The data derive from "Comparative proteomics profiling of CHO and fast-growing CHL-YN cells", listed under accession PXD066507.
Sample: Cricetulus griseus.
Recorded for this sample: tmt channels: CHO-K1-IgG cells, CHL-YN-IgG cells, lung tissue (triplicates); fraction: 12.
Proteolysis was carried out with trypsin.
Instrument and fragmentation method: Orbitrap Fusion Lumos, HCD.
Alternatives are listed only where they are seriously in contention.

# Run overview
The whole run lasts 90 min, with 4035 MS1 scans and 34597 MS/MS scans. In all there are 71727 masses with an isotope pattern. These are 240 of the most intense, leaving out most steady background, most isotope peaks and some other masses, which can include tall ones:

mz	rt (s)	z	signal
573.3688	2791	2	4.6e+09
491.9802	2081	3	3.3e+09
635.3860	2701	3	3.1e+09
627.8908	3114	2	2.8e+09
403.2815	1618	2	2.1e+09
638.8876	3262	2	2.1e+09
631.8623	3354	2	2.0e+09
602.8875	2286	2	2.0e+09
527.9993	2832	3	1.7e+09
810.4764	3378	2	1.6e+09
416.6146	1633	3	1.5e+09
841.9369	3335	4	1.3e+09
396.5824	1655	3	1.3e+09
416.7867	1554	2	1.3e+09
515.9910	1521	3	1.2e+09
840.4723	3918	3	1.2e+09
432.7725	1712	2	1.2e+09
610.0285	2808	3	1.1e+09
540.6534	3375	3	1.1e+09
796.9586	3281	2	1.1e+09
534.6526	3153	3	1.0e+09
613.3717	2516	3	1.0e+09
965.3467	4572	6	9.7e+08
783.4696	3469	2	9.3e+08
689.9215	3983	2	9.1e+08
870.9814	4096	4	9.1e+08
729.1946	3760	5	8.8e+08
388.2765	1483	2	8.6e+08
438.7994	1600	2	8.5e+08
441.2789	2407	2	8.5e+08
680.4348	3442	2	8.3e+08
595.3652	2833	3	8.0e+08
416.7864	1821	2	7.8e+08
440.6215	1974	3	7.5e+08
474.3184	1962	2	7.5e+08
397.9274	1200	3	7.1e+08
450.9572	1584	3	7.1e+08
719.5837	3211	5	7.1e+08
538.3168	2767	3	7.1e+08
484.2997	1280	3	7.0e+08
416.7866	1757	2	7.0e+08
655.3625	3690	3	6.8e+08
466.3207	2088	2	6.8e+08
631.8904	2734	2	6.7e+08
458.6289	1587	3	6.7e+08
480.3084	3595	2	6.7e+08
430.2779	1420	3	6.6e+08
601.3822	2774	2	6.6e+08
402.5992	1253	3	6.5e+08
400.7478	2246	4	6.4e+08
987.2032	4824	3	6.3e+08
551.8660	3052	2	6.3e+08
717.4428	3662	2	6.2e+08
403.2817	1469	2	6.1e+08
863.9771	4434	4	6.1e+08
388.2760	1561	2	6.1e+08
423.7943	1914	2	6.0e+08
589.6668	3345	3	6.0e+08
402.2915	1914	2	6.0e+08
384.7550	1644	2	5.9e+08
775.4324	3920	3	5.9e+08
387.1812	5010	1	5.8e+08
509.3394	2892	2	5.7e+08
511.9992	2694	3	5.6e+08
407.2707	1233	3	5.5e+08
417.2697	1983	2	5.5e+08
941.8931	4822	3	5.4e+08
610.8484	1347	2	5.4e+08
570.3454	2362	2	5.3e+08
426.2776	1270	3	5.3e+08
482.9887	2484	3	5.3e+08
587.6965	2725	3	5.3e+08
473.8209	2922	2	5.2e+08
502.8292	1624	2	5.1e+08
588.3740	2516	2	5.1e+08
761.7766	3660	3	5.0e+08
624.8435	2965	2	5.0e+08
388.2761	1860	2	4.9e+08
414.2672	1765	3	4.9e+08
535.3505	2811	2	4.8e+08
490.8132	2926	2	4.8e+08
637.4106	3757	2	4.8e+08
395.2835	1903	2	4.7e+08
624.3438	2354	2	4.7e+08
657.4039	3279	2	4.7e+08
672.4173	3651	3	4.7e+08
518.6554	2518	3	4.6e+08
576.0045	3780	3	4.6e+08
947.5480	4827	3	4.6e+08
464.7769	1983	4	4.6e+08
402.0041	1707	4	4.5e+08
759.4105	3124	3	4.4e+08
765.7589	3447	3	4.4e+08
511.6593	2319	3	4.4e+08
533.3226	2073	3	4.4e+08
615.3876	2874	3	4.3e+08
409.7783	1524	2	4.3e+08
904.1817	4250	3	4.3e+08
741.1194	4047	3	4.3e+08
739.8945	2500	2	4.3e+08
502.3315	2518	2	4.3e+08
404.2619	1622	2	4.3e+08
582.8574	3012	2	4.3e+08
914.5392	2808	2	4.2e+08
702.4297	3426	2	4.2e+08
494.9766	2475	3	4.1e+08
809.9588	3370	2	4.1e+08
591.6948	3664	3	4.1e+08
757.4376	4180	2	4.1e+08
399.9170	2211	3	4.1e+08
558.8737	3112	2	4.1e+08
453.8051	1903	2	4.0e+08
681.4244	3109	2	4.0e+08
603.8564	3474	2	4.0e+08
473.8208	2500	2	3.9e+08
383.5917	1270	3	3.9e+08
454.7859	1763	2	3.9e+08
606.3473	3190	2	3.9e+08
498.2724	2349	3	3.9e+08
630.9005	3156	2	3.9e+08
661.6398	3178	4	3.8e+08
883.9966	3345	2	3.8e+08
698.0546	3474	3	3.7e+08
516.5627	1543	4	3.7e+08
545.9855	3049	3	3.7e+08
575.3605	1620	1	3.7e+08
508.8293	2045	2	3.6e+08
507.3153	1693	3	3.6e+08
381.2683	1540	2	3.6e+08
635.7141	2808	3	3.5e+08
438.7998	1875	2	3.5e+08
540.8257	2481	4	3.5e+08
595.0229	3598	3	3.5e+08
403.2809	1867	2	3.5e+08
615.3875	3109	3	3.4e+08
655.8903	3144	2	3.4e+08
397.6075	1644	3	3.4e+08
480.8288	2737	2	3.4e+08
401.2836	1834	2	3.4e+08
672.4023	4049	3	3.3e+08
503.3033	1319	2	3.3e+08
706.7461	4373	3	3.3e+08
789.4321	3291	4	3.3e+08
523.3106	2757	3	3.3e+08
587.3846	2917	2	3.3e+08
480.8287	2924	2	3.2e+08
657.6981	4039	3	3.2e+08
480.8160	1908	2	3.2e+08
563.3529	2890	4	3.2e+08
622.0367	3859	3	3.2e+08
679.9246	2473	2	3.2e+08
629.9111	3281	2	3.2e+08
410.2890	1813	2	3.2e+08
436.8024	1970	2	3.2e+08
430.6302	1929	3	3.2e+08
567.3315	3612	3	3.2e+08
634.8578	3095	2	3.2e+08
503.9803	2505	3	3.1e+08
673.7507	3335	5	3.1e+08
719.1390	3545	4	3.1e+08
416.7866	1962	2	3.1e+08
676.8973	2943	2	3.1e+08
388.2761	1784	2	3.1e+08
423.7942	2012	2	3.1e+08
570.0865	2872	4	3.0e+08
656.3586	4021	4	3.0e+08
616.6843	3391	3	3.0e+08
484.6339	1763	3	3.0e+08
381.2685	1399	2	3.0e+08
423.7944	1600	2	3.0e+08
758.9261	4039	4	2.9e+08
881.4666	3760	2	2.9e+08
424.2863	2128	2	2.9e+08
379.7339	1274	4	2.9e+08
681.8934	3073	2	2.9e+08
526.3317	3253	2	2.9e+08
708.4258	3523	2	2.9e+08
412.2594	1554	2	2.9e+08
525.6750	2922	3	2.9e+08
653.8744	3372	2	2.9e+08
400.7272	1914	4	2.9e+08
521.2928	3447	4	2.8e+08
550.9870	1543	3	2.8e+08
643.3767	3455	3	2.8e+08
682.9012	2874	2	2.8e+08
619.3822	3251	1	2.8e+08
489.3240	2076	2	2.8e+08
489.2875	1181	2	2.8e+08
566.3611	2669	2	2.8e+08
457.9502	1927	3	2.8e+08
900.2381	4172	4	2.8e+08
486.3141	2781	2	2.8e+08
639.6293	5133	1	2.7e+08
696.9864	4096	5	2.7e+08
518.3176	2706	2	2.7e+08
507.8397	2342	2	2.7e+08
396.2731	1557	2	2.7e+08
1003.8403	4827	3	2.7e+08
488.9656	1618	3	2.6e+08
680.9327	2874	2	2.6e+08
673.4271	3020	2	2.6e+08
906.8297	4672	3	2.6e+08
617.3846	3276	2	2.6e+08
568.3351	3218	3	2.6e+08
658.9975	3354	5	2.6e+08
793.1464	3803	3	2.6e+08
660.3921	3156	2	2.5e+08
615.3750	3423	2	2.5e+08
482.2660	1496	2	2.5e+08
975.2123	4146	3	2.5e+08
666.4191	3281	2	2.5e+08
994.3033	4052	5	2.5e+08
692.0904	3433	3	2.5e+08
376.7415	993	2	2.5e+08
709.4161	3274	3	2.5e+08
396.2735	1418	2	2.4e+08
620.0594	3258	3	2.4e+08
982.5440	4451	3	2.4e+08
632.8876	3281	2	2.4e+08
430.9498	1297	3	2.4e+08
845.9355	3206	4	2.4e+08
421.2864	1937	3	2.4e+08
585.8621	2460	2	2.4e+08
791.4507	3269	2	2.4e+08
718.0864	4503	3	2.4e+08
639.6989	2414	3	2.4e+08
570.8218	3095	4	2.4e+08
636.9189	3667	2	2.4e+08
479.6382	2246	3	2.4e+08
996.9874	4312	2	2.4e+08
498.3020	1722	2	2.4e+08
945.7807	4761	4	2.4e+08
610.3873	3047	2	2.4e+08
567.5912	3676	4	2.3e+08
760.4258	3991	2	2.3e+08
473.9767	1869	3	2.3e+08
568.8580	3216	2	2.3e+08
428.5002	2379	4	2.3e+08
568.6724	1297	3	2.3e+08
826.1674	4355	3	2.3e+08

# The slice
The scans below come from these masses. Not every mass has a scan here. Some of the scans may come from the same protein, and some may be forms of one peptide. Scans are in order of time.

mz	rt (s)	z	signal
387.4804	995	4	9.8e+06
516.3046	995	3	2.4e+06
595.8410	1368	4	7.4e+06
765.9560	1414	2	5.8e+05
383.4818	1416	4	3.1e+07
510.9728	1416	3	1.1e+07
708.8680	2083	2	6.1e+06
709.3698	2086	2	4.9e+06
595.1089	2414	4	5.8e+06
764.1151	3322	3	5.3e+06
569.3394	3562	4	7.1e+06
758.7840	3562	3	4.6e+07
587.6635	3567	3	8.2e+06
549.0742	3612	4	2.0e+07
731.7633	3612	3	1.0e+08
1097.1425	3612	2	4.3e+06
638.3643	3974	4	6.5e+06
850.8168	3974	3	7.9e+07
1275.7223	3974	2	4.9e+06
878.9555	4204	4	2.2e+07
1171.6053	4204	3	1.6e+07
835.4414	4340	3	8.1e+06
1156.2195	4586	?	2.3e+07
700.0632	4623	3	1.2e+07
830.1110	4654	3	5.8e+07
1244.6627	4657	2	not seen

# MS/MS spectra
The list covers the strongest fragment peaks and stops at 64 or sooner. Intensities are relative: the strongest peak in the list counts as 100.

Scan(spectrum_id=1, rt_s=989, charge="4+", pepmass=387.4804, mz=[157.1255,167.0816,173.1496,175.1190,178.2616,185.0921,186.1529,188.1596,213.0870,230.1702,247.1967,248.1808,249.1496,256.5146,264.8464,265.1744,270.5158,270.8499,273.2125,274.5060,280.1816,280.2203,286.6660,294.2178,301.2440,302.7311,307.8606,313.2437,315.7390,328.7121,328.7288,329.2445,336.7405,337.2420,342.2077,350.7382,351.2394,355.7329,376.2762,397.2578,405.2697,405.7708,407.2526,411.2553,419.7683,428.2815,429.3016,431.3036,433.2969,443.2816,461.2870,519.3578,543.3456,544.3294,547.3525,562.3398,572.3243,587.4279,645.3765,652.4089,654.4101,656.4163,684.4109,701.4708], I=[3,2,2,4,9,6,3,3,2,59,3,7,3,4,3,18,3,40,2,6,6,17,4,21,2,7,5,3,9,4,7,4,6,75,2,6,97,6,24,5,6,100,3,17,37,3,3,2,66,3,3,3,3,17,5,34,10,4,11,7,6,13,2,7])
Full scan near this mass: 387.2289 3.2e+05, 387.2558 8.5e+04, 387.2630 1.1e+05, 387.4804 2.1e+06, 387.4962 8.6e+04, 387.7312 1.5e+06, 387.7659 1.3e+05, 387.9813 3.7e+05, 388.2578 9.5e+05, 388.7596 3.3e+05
Candidate: (tmt)-K(tmt)NHM(ox)EGK(tmt) (very strong, 99%)
Source protein: Bifunctional phosphoribosylaminoimidazole carboxylase/phosphoribosylaminoimidazole succinocarboxamide synthetase (Paics, A0A9J7F414)
Ion assignments: 230.1702 (tag ion), 280.1816 (b3^3+), 294.2178 (b1^2+), 351.2394 (b2^2+), 376.2762 (y1), 411.2553 (b3-NH3^2+), 419.7683 (b3^2+), 433.2969 (y2), 544.3294 (y3-H2O), 562.3398 (y3), 587.4279 (b1), 645.3765 (y4-CH4SO), 701.4708 (b2)

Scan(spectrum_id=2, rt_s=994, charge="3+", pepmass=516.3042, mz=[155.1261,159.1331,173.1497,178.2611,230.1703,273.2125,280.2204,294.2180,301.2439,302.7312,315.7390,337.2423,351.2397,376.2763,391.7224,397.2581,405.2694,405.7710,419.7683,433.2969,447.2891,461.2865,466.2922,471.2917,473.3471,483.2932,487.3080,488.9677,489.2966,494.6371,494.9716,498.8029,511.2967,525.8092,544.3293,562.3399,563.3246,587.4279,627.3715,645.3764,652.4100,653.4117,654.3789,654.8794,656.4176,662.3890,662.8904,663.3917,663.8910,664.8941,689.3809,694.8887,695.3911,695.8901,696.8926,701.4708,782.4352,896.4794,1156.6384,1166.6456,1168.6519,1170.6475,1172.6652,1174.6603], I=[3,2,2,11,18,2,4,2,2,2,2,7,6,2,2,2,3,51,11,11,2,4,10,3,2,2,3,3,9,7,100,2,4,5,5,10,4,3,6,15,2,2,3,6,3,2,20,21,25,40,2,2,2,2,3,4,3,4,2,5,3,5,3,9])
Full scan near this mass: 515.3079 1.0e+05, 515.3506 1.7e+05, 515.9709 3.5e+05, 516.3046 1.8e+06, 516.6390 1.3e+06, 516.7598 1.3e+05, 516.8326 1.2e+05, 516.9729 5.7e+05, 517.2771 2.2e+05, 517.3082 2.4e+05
Same neutral mass as scan 1, at another charge and at about the same time. The peaks in common include that scan's b1, b1^2+, b2, b2^2+, b3^2+, y1, y2 and y3.
Candidate: (tmt)-K(tmt)NHM(ox)EGK(tmt) (strong, 90%)
Source protein: Bifunctional phosphoribosylaminoimidazole carboxylase/phosphoribosylaminoimidazole succinocarboxamide synthetase (Paics, A0A9J7F414)
Ion assignments: 230.1703 (tag ion), 294.2180 (b1^2+), 351.2397 (b2^2+), 376.2763 (y1), 419.7683 (b3^2+), 433.2969 (y2), 494.9716 (precursor-CH4SO^3+), 544.3293 (y3-H2O), 562.3399 (y3), 587.4279 (b1), 645.3764 (y4-CH4SO), 701.4708 (b2), 782.4352 (y5-CH4SO), 896.4794 (y6-CH4SO)

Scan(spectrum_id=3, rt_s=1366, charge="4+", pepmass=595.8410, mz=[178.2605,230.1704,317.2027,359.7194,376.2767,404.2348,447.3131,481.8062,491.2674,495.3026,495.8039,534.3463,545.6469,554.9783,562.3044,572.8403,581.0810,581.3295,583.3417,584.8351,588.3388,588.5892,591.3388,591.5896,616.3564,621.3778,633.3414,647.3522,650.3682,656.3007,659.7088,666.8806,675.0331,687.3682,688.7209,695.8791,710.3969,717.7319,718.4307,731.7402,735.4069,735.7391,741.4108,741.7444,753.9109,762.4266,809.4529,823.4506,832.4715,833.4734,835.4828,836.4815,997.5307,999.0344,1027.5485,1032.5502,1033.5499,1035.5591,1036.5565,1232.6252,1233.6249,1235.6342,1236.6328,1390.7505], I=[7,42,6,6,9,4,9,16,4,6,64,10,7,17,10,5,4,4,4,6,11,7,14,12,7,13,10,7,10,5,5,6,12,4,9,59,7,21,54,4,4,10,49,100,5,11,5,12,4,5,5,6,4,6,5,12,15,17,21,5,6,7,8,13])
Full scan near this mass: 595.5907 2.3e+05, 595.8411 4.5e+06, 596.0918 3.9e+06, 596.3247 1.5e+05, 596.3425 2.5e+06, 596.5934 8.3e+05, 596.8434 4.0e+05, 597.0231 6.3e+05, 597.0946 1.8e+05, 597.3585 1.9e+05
Candidate: (tmt)-SSSAAK(tmt)PGSTSSRPSSAK(tmt) (very strong, 99%)
Source protein: Microtubule-associated protein RP/EB family member 2 (Mapre2, A0A8C2MHJ7)
Ion assignments: 230.1704 (tag ion), 317.2027 (b1), 359.7194 (y5^2+), 376.2767 (y1), 404.2348 (b2), 447.3131 (y2), 491.2674 (b3), 495.8039 (b6^2+), 534.3463 (y3), 554.9783 (b13^3+), 562.3044 (b4), 572.8403 (b8^2+), 583.3417 (y13^3+), 591.3388 (precursor-H2O^4+), 591.5896 (precursor-NH3^4+), 616.3564 (b9^2+), 621.3778 (y4), 633.3414 (b5), 647.3522 (y11^2+), 659.7088 (y16^3+), 666.8806 (b10^2+), 687.3682 (y12-NH3^2+), 688.7209 (y17^3+), 695.8791 (y12^2+), 710.3969 (b11^2+), 718.4307 (y5), 753.9109 (b12^2+), 823.4506 (b13-NH3^2+), 1390.7505 (y12)

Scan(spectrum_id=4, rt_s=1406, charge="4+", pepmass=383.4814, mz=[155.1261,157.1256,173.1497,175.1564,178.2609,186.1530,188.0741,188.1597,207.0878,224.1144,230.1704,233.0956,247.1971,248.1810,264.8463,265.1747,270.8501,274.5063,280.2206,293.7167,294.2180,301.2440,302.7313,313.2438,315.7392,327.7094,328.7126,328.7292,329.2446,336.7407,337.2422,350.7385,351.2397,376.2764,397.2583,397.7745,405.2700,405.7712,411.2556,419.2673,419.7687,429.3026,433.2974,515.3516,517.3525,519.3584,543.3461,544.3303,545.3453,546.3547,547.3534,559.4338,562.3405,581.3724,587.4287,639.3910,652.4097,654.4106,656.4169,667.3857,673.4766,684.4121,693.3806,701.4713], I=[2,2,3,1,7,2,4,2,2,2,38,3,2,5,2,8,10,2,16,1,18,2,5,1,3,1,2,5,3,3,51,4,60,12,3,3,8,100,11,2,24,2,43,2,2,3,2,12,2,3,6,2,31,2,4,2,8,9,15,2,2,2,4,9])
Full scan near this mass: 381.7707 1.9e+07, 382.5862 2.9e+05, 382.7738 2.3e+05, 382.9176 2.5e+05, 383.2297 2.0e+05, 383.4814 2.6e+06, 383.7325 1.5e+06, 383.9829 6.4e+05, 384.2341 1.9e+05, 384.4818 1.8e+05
Against scan 2, the neutral mass is about 15.99 Da lighter. The peaks in common include scan 2's b1, b1^2+, b2, b2^2+, b3^2+, y1, y2 and y3.
Candidate: (tmt)-K(tmt)NHMEGK(tmt) (very strong, 99%)
Source protein: Bifunctional phosphoribosylaminoimidazole carboxylase/phosphoribosylaminoimidazole succinocarboxamide synthetase (Paics, A0A9J7F414)
Ion assignments: 230.1704 (tag ion), 294.2180 (b1^2+), 351.2397 (b2^2+), 376.2764 (y1), 411.2556 (b3-NH3^2+), 419.7687 (b3^2+), 433.2974 (y2), 544.3303 (y3-H2O), 559.4338 (a1), 562.3405 (y3), 587.4287 (b1), 673.4766 (a2), 693.3806 (y4), 701.4713 (b2)

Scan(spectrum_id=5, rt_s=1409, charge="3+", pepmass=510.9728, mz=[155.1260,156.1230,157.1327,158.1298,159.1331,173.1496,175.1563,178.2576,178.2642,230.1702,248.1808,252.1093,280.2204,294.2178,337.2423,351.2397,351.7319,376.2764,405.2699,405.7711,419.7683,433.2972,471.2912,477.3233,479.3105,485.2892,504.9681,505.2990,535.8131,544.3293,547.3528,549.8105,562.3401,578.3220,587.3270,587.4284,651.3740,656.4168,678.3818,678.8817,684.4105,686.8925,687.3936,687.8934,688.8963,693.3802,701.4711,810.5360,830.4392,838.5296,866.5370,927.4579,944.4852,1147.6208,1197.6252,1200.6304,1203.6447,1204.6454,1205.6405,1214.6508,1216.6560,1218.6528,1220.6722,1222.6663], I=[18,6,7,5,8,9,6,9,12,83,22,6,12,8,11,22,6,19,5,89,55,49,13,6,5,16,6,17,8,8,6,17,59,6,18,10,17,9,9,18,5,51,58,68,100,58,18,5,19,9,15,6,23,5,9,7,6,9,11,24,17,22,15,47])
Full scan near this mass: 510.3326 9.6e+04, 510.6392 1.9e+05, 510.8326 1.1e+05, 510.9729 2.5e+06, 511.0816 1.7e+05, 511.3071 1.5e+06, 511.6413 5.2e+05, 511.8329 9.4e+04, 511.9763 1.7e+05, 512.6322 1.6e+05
The same neutral mass as scan 4, in a different charge state and at about the same time. Recurring here: that scan's b1^2+, b2, b2^2+, b3^2+, y1, y2, y3 and y4.
Candidate: (tmt)-K(tmt)NHMEGK(tmt) (very strong, 99%)
Source protein: Bifunctional phosphoribosylaminoimidazole carboxylase/phosphoribosylaminoimidazole succinocarboxamide synthetase (Paics, A0A9J7F414)
Ion assignments: 230.1702 (tag ion), 294.2178 (b1^2+), 351.2397 (b2^2+), 376.2764 (y1), 419.7683 (b3^2+), 433.2972 (y2), 485.2892 (b4^2+), 504.9681 (precursor-H2O^3+), 505.2990 (precursor-NH3^3+), 544.3293 (y3-H2O), 549.8105 (b5^2+), 562.3401 (y3), 578.3220 (b6^2+), 587.4284 (b1), 693.3802 (y4), 701.4711 (b2), 810.5360 (a3), 830.4392 (y5), 838.5296 (b3), 927.4579 (y6-NH3), 944.4852 (y6)

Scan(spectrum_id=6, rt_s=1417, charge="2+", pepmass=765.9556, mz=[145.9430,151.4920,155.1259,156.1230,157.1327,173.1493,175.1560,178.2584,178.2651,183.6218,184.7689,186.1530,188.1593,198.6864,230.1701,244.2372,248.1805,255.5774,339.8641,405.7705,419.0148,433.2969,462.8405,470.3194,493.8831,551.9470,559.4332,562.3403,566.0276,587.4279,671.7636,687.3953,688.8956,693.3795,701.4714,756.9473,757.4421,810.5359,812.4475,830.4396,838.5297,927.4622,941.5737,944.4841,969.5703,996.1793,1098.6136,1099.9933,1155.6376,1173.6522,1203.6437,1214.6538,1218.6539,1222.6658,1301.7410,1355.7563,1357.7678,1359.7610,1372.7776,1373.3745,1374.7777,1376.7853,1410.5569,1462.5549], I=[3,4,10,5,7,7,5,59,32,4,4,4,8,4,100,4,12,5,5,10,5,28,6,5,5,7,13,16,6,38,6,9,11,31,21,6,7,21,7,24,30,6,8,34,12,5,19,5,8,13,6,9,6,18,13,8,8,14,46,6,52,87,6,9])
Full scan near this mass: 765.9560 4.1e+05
The same neutral mass as scan 5, in a different charge state and at about the same time. Shared peaks include that scan's b1, b2, b3, y2, y3, y4, y5 and y6.
Candidate: (tmt)-K(tmt)NHMEGK(tmt) (very strong, 99%)
Source protein: Bifunctional phosphoribosylaminoimidazole carboxylase/phosphoribosylaminoimidazole succinocarboxamide synthetase (Paics, A0A9J7F414)
Ion assignments: 230.1701 (tag ion), 433.2969 (y2), 559.4332 (a1), 562.3403 (y3), 587.4279 (b1), 693.3795 (y4), 701.4714 (b2), 756.9473 (precursor-H2O^2+), 757.4421 (precursor-NH3^2+), 810.5359 (a3), 830.4396 (y5), 838.5297 (b3), 927.4622 (y6-NH3), 941.5737 (a4), 944.4841 (y6), 969.5703 (b4), 1098.6136 (b5), 1155.6376 (b6)

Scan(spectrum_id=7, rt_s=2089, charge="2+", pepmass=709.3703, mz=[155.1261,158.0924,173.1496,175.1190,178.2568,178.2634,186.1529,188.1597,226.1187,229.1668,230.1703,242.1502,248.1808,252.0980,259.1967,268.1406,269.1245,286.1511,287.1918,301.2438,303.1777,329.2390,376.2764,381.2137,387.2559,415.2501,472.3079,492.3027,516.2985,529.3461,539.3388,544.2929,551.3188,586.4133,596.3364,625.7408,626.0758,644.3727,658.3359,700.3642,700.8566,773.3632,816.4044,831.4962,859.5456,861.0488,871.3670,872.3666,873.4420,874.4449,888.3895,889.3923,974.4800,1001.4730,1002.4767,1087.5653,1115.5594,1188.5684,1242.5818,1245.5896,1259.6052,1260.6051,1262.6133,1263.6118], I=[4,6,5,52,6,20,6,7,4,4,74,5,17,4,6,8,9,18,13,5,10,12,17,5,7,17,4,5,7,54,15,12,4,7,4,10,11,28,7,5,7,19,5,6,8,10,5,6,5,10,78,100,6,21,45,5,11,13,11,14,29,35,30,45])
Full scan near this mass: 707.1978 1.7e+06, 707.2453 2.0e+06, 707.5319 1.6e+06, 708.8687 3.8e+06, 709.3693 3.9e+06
Candidate: (tmt)-GQENDDLIQR picked at isotope +1 (very strong, 99%)
Source protein: Microtubule-associated protein RP/EB family member 2 (Mapre2, A0A8C2MHJ7)
Ion assignments: 158.0924 (y1-NH3), 175.1190 (y1), 230.1703 (tag ion), 242.1502 (internal-IQ), 259.1967 (a1), 286.1511 (y2-NH3), 287.1918 (b1), 303.1777 (y2), 387.2559 (a2), 415.2501 (b2), 516.2985 (a3), 529.3461 (y4), 544.2929 (b3), 644.3727 (y5), 658.3359 (b4), 773.3632 (b5), 871.3670 (b6-NH3), 872.3666 (b6-NH3 M+1), 873.4420 (y7), 874.4449 (y7 M+1), 888.3895 (b6), 889.3923 (b6 M+1), 1001.4730 (b7), 1002.4767 (y8)

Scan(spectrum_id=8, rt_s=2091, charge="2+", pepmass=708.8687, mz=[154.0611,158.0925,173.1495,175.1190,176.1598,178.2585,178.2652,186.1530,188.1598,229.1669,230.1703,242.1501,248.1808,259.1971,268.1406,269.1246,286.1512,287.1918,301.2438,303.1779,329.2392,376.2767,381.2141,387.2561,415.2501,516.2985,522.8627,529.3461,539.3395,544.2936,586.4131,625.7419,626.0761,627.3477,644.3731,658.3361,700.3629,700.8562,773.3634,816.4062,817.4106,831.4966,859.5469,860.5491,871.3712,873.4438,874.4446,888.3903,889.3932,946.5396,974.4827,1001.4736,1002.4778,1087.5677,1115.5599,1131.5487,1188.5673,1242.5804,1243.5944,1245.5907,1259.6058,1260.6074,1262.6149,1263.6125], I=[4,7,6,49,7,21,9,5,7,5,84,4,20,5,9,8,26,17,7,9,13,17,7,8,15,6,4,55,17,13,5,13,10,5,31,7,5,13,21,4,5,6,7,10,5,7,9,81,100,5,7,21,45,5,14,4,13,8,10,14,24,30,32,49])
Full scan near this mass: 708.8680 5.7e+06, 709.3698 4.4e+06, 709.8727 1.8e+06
Candidate: (tmt)-GQENDDLIQR (very strong, 99%)
Source protein: Microtubule-associated protein RP/EB family member 2 (Mapre2, A0A8C2MHJ7)
Ion assignments: 158.0925 (y1-NH3), 175.1190 (y1), 230.1703 (tag ion), 242.1501 (internal-IQ), 259.1971 (a1), 286.1512 (y2-NH3), 287.1918 (b1), 303.1779 (y2), 387.2561 (a2), 415.2501 (b2), 516.2985 (a3), 529.3461 (y4), 544.2936 (b3), 627.3477 (y5-NH3), 644.3731 (y5), 658.3361 (b4), 773.3634 (b5), 871.3712 (b6-NH3), 873.4438 (y7), 888.3903 (b6), 1001.4736 (b7), 1002.4778 (y8)

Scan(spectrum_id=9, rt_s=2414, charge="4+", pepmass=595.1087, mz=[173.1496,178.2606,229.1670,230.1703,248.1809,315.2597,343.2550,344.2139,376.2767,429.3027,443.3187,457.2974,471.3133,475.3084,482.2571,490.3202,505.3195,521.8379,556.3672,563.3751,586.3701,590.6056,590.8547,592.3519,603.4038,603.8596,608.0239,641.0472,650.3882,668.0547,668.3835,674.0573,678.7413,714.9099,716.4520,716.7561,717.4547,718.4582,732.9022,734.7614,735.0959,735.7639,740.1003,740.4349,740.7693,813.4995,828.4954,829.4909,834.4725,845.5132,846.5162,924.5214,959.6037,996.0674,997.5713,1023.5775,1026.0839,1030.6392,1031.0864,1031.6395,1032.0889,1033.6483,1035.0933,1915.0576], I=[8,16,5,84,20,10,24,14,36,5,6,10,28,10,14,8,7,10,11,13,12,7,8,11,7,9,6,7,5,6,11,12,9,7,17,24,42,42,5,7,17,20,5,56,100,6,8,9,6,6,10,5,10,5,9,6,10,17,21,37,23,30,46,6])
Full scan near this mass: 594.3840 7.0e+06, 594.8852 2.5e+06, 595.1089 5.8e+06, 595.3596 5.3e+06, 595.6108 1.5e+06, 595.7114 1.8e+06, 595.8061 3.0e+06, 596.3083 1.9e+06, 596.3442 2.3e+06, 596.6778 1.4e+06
Candidate: (tmt)-NLVK(tmt)EEQEK(tmt)SEK(tmt) (very strong, 99%)
Source protein: ADP-ribosylation factor-binding protein GGA2 isoform X4 (LOC100754853, A0A8C2MHD1)
Ion assignments: 230.1703 (tag ion), 344.2139 (b1), 376.2767 (y1), 429.3027 (a2), 457.2974 (b2), 475.3084 (y4^2+), 505.3195 (y2), 521.8379 (b5^2+), 556.3672 (b3), 590.6056 (precursor-H2O^4+), 590.8547 (precursor-NH3^4+), 592.3519 (y3), 603.8596 (y6^2+), 608.0239 (y9^3+), 641.0472 (y10^3+), 650.3882 (b7^2+), 668.0547 (b11^3+), 668.3835 (y7^2+), 678.7413 (y11^3+), 714.9099 (b8^2+), 732.9022 (y8^2+)

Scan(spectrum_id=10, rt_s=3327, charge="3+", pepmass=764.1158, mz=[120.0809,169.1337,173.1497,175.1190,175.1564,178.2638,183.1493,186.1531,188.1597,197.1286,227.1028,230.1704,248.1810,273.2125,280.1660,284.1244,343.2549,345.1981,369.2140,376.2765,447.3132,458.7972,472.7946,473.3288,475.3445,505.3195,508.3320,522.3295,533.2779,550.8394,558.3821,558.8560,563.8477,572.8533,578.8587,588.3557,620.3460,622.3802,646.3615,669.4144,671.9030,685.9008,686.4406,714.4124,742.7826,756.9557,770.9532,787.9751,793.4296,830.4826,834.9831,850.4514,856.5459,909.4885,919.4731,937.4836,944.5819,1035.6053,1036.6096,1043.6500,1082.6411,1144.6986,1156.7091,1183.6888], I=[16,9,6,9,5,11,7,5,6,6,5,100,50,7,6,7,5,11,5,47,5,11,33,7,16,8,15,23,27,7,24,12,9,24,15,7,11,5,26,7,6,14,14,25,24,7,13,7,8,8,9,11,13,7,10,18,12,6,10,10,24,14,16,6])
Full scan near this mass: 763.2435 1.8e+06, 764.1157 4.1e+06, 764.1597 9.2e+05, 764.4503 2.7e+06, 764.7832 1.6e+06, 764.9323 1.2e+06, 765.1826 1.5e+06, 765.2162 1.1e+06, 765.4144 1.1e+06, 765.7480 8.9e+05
Candidate: (tmt)-DLK(tmt)EVTPEGLQM(ox)VK(tmt) (very strong, 99%)
Source protein: Bifunctional phosphoribosylaminoimidazole carboxylase/phosphoribosylaminoimidazole succinocarboxamide synthetase (Paics, A0A9J7F414)
Ion assignments: 230.1704 (tag ion), 284.1244 (internal-PEG), 345.1981 (b1), 376.2765 (y1), 472.7946 (b4^2+), 475.3445 (y2), 522.3295 (b5^2+), 558.3821 (y3-CH4SO), 563.8477 (b6-H2O^2+), 572.8533 (b6^2+), 622.3802 (y3), 685.9008 (b8^2+), 686.4406 (y4-CH4SO), 714.4124 (b9^2+), 742.7826 (precursor-CH4SO^3+), 770.9532 (b10^2+), 834.9831 (b11^2+), 856.5459 (y6-CH4SO), 944.5819 (b4), 1043.6500 (b5), 1082.6411 (y8-CH4SO), 1144.6986 (b6), 1183.6888 (y9-CH4SO)

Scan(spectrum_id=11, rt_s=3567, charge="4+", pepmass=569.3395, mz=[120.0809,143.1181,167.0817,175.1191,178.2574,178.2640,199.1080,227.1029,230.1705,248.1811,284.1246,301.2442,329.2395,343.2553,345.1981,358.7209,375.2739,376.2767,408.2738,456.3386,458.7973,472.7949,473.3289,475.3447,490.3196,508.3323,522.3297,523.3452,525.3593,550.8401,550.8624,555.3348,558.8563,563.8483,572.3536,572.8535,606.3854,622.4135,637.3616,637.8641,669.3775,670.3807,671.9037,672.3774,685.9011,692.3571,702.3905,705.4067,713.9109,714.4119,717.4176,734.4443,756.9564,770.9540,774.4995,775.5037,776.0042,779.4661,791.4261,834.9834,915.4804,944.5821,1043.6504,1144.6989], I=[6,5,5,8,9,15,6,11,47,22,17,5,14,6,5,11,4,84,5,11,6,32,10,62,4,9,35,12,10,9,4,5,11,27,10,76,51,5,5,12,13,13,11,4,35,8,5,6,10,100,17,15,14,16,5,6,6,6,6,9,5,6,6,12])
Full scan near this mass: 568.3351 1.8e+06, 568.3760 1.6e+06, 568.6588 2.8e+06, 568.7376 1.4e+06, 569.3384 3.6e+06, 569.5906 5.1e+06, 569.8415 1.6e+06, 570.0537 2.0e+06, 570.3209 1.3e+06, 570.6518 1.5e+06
Compared with scan 10, the neutral mass is about 16.00 Da lighter. The peaks in common include scan 10's b6, b6^2+, b8^2+, b9^2+, b10^2+, b11^2+, y1 and y2. Shifted by that mass: scan 10's y3 to 606.3854.
Candidate: (tmt)-DLK(tmt)EVTPEGLQMVK(tmt) (very strong, 99%)
Source protein: Bifunctional phosphoribosylaminoimidazole carboxylase/phosphoribosylaminoimidazole succinocarboxamide synthetase (Paics, A0A9J7F414)
Ion assignments: 199.1080 (internal-TP), 227.1029 (internal-PE), 230.1705 (tag ion), 284.1246 (internal-PEG), 345.1981 (b1), 376.2767 (y1), 408.2738 (b3^2+), 472.7949 (b4^2+), 475.3447 (y2), 522.3297 (b5^2+), 563.8483 (b6-H2O^2+), 572.8535 (b6^2+), 606.3854 (y3), 685.9011 (b8^2+), 705.4067 (b9-H2O^2+), 714.4119 (b9^2+), 717.4176 (y4-NH3), 734.4443 (y4), 770.9540 (b10^2+), 834.9834 (b11^2+), 944.5821 (b4), 1043.6504 (b5), 1144.6989 (b6)

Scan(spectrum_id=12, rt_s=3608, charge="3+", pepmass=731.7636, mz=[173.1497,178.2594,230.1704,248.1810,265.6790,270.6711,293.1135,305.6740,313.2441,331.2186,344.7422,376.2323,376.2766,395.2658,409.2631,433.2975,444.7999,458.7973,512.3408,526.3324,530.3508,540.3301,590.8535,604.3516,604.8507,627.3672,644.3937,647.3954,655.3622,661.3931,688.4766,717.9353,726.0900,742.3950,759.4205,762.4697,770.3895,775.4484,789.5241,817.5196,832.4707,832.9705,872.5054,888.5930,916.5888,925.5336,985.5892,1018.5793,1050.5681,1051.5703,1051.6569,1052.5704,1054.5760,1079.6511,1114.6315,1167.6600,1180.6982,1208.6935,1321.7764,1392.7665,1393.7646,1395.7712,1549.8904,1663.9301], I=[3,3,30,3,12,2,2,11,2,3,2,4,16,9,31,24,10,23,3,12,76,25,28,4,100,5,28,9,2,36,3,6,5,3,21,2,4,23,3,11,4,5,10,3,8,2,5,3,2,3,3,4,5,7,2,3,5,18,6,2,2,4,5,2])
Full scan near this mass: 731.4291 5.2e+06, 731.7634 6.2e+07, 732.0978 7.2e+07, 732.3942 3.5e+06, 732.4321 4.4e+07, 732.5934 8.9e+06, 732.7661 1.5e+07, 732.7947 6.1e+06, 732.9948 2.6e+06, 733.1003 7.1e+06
Candidate: (tmt)-TK(tmt)EVYELLDNPGK(tmt) (very strong, 99%)
Source protein: Bifunctional phosphoribosylaminoimidazole carboxylase/phosphoribosylaminoimidazole succinocarboxamide synthetase (Paics, A0A9J7F414)
Ion assignments: 230.1704 (tag ion), 265.6790 (y3^2+), 293.1135 (internal-YE), 331.2186 (b1), 344.7422 (b2^2+), 376.2766 (y1), 409.2631 (b3^2+), 433.2975 (y2), 458.7973 (b4^2+), 512.3408 (y3-H2O), 530.3508 (y3), 540.3301 (b5^2+), 604.8507 (b6^2+), 627.3672 (y4-NH3), 644.3937 (y4), 661.3931 (b7^2+), 688.4766 (b2), 717.9353 (b8^2+), 726.0900 (precursor-NH3^3+), 742.3950 (y5-NH3), 759.4205 (y5), 775.4484 (b9^2+), 789.5241 (a3), 817.5196 (b3), 832.4707 (b10^2+), 832.9705 (b10^2+ M+1), 872.5054 (y6), 888.5930 (a4), 916.5888 (b4), 985.5892 (y7), 1051.6569 (a5), 1079.6511 (b5), 1114.6315 (y8), 1180.6982 (a6), 1208.6935 (b6), 1321.7764 (b7), 1549.8904 (b9), 1663.9301 (b10)

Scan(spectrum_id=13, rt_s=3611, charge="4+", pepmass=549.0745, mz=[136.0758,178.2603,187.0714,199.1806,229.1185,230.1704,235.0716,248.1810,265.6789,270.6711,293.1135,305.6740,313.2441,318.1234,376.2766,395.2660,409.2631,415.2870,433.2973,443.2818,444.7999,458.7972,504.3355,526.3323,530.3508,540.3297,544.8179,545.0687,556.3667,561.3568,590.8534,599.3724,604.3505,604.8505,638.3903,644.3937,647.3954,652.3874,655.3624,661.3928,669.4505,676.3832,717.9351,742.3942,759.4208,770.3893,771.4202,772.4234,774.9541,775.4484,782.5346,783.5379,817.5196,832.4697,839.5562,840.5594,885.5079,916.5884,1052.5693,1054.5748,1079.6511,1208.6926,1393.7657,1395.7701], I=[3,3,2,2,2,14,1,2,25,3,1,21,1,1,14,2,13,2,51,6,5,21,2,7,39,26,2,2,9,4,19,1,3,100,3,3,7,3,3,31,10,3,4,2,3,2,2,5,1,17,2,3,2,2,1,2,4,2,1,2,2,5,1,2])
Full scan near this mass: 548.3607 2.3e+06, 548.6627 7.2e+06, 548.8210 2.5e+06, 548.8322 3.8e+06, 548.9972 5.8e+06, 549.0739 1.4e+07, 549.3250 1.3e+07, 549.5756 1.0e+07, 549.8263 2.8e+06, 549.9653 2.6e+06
Same neutral mass as scan 12, in a different charge state and at about the same time. Recurring here: scan 12's b9^2+, b10^2+, y1, y2, y3, y3^2+, y4 and y5.
Candidate: (tmt)-TK(tmt)EVYELLDNPGK(tmt) (very strong, 99%)
Source protein: Bifunctional phosphoribosylaminoimidazole carboxylase/phosphoribosylaminoimidazole succinocarboxamide synthetase (Paics, A0A9J7F414)
Ion assignments: 136.0758 (Imm-Y), 229.1185 (internal-EV), 230.1704 (tag ion), 265.6789 (y3^2+), 293.1135 (internal-YE), 376.2766 (y1), 409.2631 (b3^2+), 415.2870 (y2-H2O), 433.2973 (y2), 458.7972 (b4^2+), 530.3508 (y3), 540.3297 (b5^2+), 544.8179 (precursor-NH3^4+), 545.0687 (precursor-NH3^4+ M+1), 604.8505 (b6^2+), 644.3937 (y4), 652.3874 (b7-H2O^2+), 661.3928 (b7^2+), 717.9351 (b8^2+), 742.3942 (y5-NH3), 759.4208 (y5), 775.4484 (b9^2+), 817.5196 (b3), 832.4697 (b10^2+), 916.5884 (b4), 1079.6511 (b5), 1208.6926 (b6)

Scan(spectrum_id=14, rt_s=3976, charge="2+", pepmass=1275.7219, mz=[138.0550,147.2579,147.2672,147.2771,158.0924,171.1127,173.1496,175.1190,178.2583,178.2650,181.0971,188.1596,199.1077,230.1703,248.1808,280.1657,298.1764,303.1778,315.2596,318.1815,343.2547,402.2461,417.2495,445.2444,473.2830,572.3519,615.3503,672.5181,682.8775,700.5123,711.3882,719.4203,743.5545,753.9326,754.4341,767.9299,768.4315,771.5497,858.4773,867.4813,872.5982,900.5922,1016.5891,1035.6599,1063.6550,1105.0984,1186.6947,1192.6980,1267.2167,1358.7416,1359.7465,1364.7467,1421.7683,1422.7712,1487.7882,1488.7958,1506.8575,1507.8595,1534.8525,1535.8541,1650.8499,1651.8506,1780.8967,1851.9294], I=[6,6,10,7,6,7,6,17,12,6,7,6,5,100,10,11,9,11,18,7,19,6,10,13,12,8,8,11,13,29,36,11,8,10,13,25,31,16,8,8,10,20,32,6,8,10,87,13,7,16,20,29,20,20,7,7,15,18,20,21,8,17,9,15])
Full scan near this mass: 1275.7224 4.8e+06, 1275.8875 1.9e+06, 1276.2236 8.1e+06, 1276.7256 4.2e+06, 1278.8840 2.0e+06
Candidate: (tmt)-IK(tmt)AEYEGDGIPTVFVAVAGR (very strong, 99%)
Source protein: Bifunctional phosphoribosylaminoimidazole carboxylase/phosphoribosylaminoimidazole succinocarboxamide synthetase (Paics, A0A9J7F414)
Ion assignments: 158.0924 (y1-NH3), 171.1127 (internal-GI), 175.1190 (y1), 181.0971 (internal-PT-H2O), 199.1077 (internal-PT), 230.1703 (tag ion), 280.1657 (internal-PTV-H2O), 298.1764 (internal-PTV), 303.1778 (y3), 315.2596 (a1), 318.1815 (internal-FVA), 343.2547 (b1), 402.2461 (y4), 417.2495 (internal-VFVA), 445.2444 (internal-PTVF), 473.2830 (y5), 572.3519 (y6), 615.3503 (internal-PTVFVA), 672.5181 (a2), 700.5123 (b2), 719.4203 (y7), 743.5545 (a3), 767.9299 (b10^2+), 768.4315 (b10^2+ M+1), 771.5497 (b3), 872.5982 (a4), 900.5922 (b4), 1016.5891 (y10), 1035.6599 (a5), 1063.6550 (b5), 1186.6947 (y12), 1192.6980 (b6), 1267.2167 (precursor-NH3^2+), 1358.7416 (y14), 1359.7465 (y14 M+1), 1364.7467 (b8), 1421.7683 (b9), 1422.7712 (b9 M+1), 1487.7882 (y15), 1488.7958 (y15 M+1), 1506.8575 (a10), 1507.8595 (a10 M+1), 1534.8525 (b10), 1535.8541 (b10 M+1), 1650.8499 (y16)

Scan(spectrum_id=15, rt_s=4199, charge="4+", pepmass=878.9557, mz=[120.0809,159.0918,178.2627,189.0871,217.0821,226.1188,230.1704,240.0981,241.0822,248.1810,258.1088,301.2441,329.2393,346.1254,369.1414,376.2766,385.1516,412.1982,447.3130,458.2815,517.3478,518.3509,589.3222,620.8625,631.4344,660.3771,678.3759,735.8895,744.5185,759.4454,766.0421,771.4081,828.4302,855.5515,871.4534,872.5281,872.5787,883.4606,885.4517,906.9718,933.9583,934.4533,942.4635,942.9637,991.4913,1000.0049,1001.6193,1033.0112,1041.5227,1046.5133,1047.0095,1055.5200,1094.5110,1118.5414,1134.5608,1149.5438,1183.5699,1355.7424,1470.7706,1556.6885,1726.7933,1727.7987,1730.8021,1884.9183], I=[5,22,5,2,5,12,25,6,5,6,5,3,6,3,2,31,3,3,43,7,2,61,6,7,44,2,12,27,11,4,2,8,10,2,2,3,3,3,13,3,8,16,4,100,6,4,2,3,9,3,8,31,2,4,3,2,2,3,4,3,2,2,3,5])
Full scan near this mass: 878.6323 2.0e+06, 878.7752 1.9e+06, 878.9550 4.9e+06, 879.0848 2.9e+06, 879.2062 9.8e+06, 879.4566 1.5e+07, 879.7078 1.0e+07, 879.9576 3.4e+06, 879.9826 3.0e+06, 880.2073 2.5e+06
Candidate: (tmt)-VEMFFK(tmt)DDANNDPQWSEEQLIAAK(tmt) (very strong, 99%)
Source protein: Bifunctional phosphoribosylaminoimidazole carboxylase/phosphoribosylaminoimidazole succinocarboxamide synthetase (Paics, A0A9J7F414)
Ion assignments: 120.0809 (Imm-F), 159.0918 (Imm-W), 189.0871 (internal-SE-CO), 217.0821 (internal-SE), 226.1188 (internal-PQ), 230.1704 (tag ion), 240.0981 (internal-EQ-H2O), 258.1088 (internal-EQ), 301.2441 (a1), 329.2393 (b1), 346.1254 (internal-SEE), 376.2766 (y1), 412.1982 (internal-PQW), 447.3130 (y2), 458.2815 (b2), 518.3509 (y3), 589.3222 (b3), 620.8625 (b6^2+), 631.4344 (y4), 678.3759 (b7^2+), 735.8895 (b8^2+), 744.5185 (y5), 771.4081 (b9^2+), 828.4302 (b10^2+), 855.5515 (y6-NH3), 872.5787 (y6), 883.4606 (b5), 885.4517 (b11^2+), 933.9583 (b12-H2O^2+), 934.4533 (b12-NH3^2+), 942.9637 (b12^2+), 991.4913 (b13^2+), 1001.6193 (y7), 1046.5133 (b14-H2O^2+), 1047.0095 (b14-NH3^2+), 1055.5200 (b14^2+), 1183.5699 (b16-NH3^2+), 1355.7424 (b7), 1470.7706 (b8), 1884.9183 (b12)

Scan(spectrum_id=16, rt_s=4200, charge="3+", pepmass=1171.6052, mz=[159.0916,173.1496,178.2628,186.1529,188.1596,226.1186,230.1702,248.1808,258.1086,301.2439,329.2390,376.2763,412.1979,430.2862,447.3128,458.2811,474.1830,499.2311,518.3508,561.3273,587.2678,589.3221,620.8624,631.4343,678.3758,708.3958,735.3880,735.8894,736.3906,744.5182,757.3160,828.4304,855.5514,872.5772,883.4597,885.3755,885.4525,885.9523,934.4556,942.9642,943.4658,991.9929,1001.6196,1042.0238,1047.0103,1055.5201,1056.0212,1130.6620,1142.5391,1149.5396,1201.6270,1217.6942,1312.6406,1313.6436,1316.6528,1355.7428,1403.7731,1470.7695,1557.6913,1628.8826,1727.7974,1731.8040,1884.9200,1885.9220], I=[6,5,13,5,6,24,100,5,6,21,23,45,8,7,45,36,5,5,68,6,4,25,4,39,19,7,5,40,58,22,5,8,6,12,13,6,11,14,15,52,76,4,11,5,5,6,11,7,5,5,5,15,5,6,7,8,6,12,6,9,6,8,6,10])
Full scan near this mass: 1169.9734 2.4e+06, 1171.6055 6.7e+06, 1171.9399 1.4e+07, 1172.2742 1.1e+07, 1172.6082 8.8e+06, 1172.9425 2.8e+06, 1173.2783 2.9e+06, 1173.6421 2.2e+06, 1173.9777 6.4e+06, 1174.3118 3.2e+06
Same neutral mass as scan 15, at another charge and at about the same time. Recurring here: scan 15's b14^2+, y1, y2, y3, y4, y5, y6 and y7.
Candidate: (tmt)-VEMFFK(tmt)DDANNDPQWSEEQLIAAK(tmt) (very strong, 99%)
Source protein: Bifunctional phosphoribosylaminoimidazole carboxylase/phosphoribosylaminoimidazole succinocarboxamide synthetase (Paics, A0A9J7F414)
Ion assignments: 159.0916 (Imm-W), 226.1186 (internal-PQ), 230.1702 (tag ion), 258.1086 (internal-EQ), 301.2439 (a1), 329.2390 (b1), 376.2763 (y1), 412.1979 (internal-PQW), 430.2862 (a2), 447.3128 (y2), 458.2811 (b2), 474.1830 (internal-SEEQ), 499.2311 (internal-PQWS), 518.3508 (y3), 561.3273 (a3), 589.3221 (b3), 620.8624 (b6^2+), 631.4343 (y4), 678.3758 (b7^2+), 708.3958 (a4), 735.3880 (internal-FK(tmt)DD), 735.8894 (b8^2+), 736.3906 (b4), 744.5182 (y5), 757.3160 (internal-PQWSEE), 828.4304 (b10^2+), 855.5514 (y6-NH3), 872.5772 (y6), 883.4597 (b5), 885.4525 (b11^2+), 885.9523 (b11^2+ M+1), 934.4556 (b12-NH3^2+), 942.9642 (b12^2+), 943.4658 (b12^2+ M+1), 1001.6196 (y7), 1047.0103 (b14-NH3^2+), 1055.5201 (b14^2+), 1056.0212 (b14^2+ M+1), 1130.6620 (y8), 1217.6942 (y9), 1355.7428 (b7), 1403.7731 (y10), 1470.7695 (b8), 1628.8826 (y12), 1884.9200 (b12), 1885.9220 (b12 M+1)

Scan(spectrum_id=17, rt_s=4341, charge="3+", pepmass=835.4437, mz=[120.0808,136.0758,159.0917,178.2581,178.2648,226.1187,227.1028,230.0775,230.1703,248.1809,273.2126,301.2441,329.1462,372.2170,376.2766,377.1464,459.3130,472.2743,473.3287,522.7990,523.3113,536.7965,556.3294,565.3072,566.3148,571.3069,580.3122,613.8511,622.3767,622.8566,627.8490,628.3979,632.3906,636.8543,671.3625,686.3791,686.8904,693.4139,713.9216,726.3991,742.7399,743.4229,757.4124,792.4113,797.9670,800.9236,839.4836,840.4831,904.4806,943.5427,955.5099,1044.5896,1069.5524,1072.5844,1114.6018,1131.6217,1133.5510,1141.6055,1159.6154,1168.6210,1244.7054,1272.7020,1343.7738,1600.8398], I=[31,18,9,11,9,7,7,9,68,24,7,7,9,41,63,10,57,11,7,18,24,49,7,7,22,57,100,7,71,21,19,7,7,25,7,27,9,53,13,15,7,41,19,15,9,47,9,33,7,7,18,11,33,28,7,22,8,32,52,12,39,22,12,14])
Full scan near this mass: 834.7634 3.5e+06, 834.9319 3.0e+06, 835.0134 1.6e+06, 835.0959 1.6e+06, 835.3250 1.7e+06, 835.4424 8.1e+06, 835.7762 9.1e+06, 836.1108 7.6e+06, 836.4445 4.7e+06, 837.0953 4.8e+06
Candidate: (tmt)-RLEDLSESIVNDFAYM(ox)K(tmt) (very strong, 99%)
Source protein: Transmembrane emp24 domain-containing protein 10 isoform X2 (Tmed10, A0A8C2LUK4)
Ion assignments: 120.0808 (Imm-F), 136.0758 (Imm-Y), 230.0775 (internal-ND), 230.1703 (tag ion), 329.1462 (internal-VND), 372.2170 (b4^2+), 376.2766 (y1), 377.1464 (internal-NDF), 459.3130 (y2-CH4SO), 472.2743 (b6^2+), 523.3113 (y2), 536.7965 (b7^2+), 571.3069 (b8-H2O^2+), 580.3122 (b8^2+), 622.3767 (y3-CH4SO), 627.8490 (b9-H2O^2+), 628.3979 (b3), 636.8543 (b9^2+), 686.3791 (y3), 693.4139 (y4-CH4SO), 726.3991 (b4-NH3), 743.4229 (b4), 757.4124 (y4), 792.4113 (b12-NH3^2+), 800.9236 (b12^2+), 839.4836 (b5-NH3), 840.4831 (y5-CH4SO), 904.4806 (y5), 943.5427 (b6), 955.5099 (y6-CH4SO), 1044.5896 (a7), 1069.5524 (y7-CH4SO), 1072.5844 (b7), 1131.6217 (a8), 1133.5510 (y7), 1141.6055 (b8-H2O), 1159.6154 (b8), 1168.6210 (y8-CH4SO), 1244.7054 (a9), 1272.7020 (b9), 1600.8398 (b12)

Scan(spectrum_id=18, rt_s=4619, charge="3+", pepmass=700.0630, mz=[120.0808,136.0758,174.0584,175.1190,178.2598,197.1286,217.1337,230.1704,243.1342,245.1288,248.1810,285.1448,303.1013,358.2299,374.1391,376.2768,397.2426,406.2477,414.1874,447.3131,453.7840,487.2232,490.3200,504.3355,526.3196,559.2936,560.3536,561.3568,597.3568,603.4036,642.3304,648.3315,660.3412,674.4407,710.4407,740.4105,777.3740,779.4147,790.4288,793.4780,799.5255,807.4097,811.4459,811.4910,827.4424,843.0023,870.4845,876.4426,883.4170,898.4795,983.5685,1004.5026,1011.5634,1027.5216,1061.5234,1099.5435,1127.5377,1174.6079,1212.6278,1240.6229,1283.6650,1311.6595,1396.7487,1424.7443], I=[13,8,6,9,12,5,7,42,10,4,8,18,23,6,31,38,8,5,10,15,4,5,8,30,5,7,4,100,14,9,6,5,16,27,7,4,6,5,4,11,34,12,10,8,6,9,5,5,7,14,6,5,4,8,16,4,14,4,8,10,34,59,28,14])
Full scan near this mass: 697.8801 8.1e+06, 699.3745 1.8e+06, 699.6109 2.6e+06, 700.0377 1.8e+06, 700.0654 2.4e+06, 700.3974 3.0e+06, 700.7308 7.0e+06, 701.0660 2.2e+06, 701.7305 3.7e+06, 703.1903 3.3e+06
Candidate: (tmt)-QPAAITLLGGAVESLSADR (strong, 90%)
Source protein: ADP-ribosylation factor-binding protein GGA2 isoform X4 (LOC100754853, A0A8C2MHD1)
Ion assignments: 175.1190 (y1), 230.1704 (tag ion), 358.2299 (b1), 526.3196 (b3), 597.3568 (b4), 648.3315 (y6), 710.4407 (b5), 777.3740 (y7), 793.4780 (b6-H2O), 811.4910 (b6), 876.4426 (y8), 1004.5026 (y10), 1061.5234 (y11), 1174.6079 (y12)

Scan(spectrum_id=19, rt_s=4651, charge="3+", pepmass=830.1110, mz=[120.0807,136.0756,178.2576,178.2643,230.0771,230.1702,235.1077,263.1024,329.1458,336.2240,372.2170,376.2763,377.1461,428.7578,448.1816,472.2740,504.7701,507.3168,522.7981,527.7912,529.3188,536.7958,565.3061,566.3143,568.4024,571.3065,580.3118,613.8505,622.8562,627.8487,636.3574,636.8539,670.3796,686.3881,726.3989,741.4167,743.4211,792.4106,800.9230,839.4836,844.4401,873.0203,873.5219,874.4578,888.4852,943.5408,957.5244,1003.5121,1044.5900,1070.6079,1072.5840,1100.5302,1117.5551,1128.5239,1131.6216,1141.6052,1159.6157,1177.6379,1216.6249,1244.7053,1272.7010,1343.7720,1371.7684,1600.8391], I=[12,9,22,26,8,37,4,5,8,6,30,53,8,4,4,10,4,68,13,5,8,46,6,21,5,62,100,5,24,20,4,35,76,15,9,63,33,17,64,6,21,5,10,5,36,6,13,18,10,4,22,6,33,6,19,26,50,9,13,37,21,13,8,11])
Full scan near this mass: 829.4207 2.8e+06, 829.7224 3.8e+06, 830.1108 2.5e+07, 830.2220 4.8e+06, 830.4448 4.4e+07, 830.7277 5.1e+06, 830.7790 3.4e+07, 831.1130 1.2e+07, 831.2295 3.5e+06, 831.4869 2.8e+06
Compared with scan 17, this peptide measures about 16.00 Da lighter. Recurring here: scan 17's b7^2+, b8, b8^2+, b9, b9^2+, b12, b12^2+ and y1. Shifted by that mass: that scan's y2 to 507.3168, y3 to 670.3796, y4 to 741.4167, y5 to 888.4852, y7 to 1117.5551.
Candidate: (tmt)-RLEDLSESIVNDFAYMK(tmt) (very strong, 99%)
Source protein: Transmembrane emp24 domain-containing protein 10 isoform X2 (Tmed10, A0A8C2LUK4)
Ion assignments: 120.0807 (Imm-F), 136.0756 (Imm-Y), 230.0771 (internal-ND), 230.1702 (tag ion), 235.1077 (internal-AY), 263.1024 (internal-DF), 329.1458 (internal-VND), 372.2170 (b4^2+), 376.2763 (y1), 377.1461 (internal-NDF), 428.7578 (b5^2+), 448.1816 (internal-NDFA), 472.2740 (b6^2+), 507.3168 (y2), 527.7912 (b7-H2O^2+), 536.7958 (b7^2+), 571.3065 (b8-H2O^2+), 580.3118 (b8^2+), 627.8487 (b9-H2O^2+), 636.8539 (b9^2+), 670.3796 (y3), 686.3881 (b10^2+), 726.3989 (b4-NH3), 741.4167 (y4), 743.4211 (b4), 792.4106 (b12-NH3^2+), 800.9230 (b12^2+), 839.4836 (b5-NH3), 874.4578 (b13^2+), 888.4852 (y5), 943.5408 (b6), 1003.5121 (y6), 1044.5900 (a7), 1072.5840 (b7), 1100.5302 (y7-NH3), 1117.5551 (y7), 1131.6216 (a8), 1141.6052 (b8-H2O), 1159.6157 (b8), 1216.6249 (y8), 1244.7053 (a9), 1272.7010 (b9), 1343.7720 (a10), 1371.7684 (b10), 1600.8391 (b12)

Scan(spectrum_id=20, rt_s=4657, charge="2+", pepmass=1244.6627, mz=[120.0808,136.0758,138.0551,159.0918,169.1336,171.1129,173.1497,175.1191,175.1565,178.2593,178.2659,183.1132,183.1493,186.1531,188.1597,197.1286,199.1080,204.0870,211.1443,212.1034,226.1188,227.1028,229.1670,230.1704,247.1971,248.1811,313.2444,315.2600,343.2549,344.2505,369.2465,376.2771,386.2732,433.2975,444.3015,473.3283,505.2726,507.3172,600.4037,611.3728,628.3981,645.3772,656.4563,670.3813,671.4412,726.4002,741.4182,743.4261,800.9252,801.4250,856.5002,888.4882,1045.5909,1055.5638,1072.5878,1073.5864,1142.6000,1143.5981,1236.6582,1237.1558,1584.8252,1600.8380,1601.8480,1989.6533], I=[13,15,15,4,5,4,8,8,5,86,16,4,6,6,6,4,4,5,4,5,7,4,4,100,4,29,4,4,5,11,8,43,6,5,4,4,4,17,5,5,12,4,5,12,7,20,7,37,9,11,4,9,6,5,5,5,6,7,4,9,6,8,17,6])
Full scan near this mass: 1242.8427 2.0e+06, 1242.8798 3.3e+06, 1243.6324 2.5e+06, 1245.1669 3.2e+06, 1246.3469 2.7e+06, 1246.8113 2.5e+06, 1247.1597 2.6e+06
The same neutral mass as scan 19, at another charge and at about the same time. Shared peaks include that scan's b7, b12, b12^2+, y1, y2, y3, y4 and y5.
Candidate: (tmt)-RLEDLSESIVNDFAYMK(tmt) (very strong, 99%)
Source protein: Transmembrane emp24 domain-containing protein 10 isoform X2 (Tmed10, A0A8C2LUK4)
Ion assignments: 120.0808 (Imm-F), 136.0758 (Imm-Y), 230.1704 (tag ion), 376.2771 (y1), 386.2732 (b1), 507.3172 (y2), 600.4037 (a3), 611.3728 (b3-NH3), 628.3981 (b3), 670.3813 (y3), 726.4002 (b4-NH3), 741.4182 (y4), 743.4261 (b4), 800.9252 (b12^2+), 801.4250 (b12^2+ M+1), 888.4882 (y5), 1055.5638 (b7-NH3), 1072.5878 (b7), 1073.5864 (b7 M+1), 1142.6000 (b8-NH3), 1143.5981 (b8-NH3 M+1), 1600.8380 (b12)

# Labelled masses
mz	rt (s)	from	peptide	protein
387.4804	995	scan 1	(tmt)-K(tmt)NHM(ox)EGK(tmt)	Paics
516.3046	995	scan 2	(tmt)-K(tmt)NHM(ox)EGK(tmt)	Paics
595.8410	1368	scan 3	(tmt)-SSSAAK(tmt)PGSTSSRPSSAK(tmt)	Mapre2
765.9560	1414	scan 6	(tmt)-K(tmt)NHMEGK(tmt)	Paics
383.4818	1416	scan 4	(tmt)-K(tmt)NHMEGK(tmt)	Paics
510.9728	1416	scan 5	(tmt)-K(tmt)NHMEGK(tmt)	Paics
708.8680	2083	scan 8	(tmt)-GQENDDLIQR	Mapre2
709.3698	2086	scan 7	(tmt)-GQENDDLIQR picked at isotope +1	Mapre2
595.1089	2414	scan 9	(tmt)-NLVK(tmt)EEQEK(tmt)SEK(tmt)	ADP-ribosylation factor-binding protein GGA2 isoform X4 (A0A8C2MHD1)
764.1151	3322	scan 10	(tmt)-DLK(tmt)EVTPEGLQM(ox)VK(tmt)	Paics
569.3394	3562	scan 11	(tmt)-DLK(tmt)EVTPEGLQMVK(tmt)	Paics
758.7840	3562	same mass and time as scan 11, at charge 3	(tmt)-DLK(tmt)EVTPEGLQMVK(tmt)	Paics
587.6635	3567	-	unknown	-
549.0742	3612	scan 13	(tmt)-TK(tmt)EVYELLDNPGK(tmt)	Paics
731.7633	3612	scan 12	(tmt)-TK(tmt)EVYELLDNPGK(tmt)	Paics
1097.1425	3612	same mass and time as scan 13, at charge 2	(tmt)-TK(tmt)EVYELLDNPGK(tmt)	Paics
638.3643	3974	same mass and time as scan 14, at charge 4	(tmt)-IK(tmt)AEYEGDGIPTVFVAVAGR	Paics
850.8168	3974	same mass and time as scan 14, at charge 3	(tmt)-IK(tmt)AEYEGDGIPTVFVAVAGR	Paics
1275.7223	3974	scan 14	(tmt)-IK(tmt)AEYEGDGIPTVFVAVAGR	Paics
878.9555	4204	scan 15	(tmt)-VEMFFK(tmt)DDANNDPQWSEEQLIAAK(tmt)	Paics
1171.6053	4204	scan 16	(tmt)-VEMFFK(tmt)DDANNDPQWSEEQLIAAK(tmt)	Paics
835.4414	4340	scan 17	(tmt)-RLEDLSESIVNDFAYM(ox)K(tmt)	Tmed10
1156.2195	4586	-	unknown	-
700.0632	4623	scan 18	(tmt)-QPAAITLLGGAVESLSADR	ADP-ribosylation factor-binding protein GGA2 isoform X4 (A0A8C2MHD1)
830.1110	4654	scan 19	(tmt)-RLEDLSESIVNDFAYMK(tmt)	Tmed10
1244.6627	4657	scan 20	(tmt)-RLEDLSESIVNDFAYMK(tmt)	Tmed10

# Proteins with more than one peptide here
- Scans 1, 2, 4, 5, 6, 10, 11, 12, 13, 14, 15 and 16: 5 peptides of Bifunctional phosphoribosylaminoimidazole carboxylase/phosphoribosylaminoimidazole succinocarboxamide synthetase (Paics, A0A9J7F414). These scans cover residues 61-73, 90-96, 169-192, 276-289 and 355-374 of its 468 residues.
- Scans 3, 7 and 8: 2 peptides of Microtubule-associated protein RP/EB family member 2 (Mapre2, A0A8C2MHJ7). These scans cover residues 207-224 and 282-291 of its 326 residues.
- Scans 9 and 18: 2 peptides of ADP-ribosylation factor-binding protein GGA2 isoform X4 (LOC100754853, A0A8C2MHD1). These scans cover residues 219-230 and 390-408 of its 605 residues.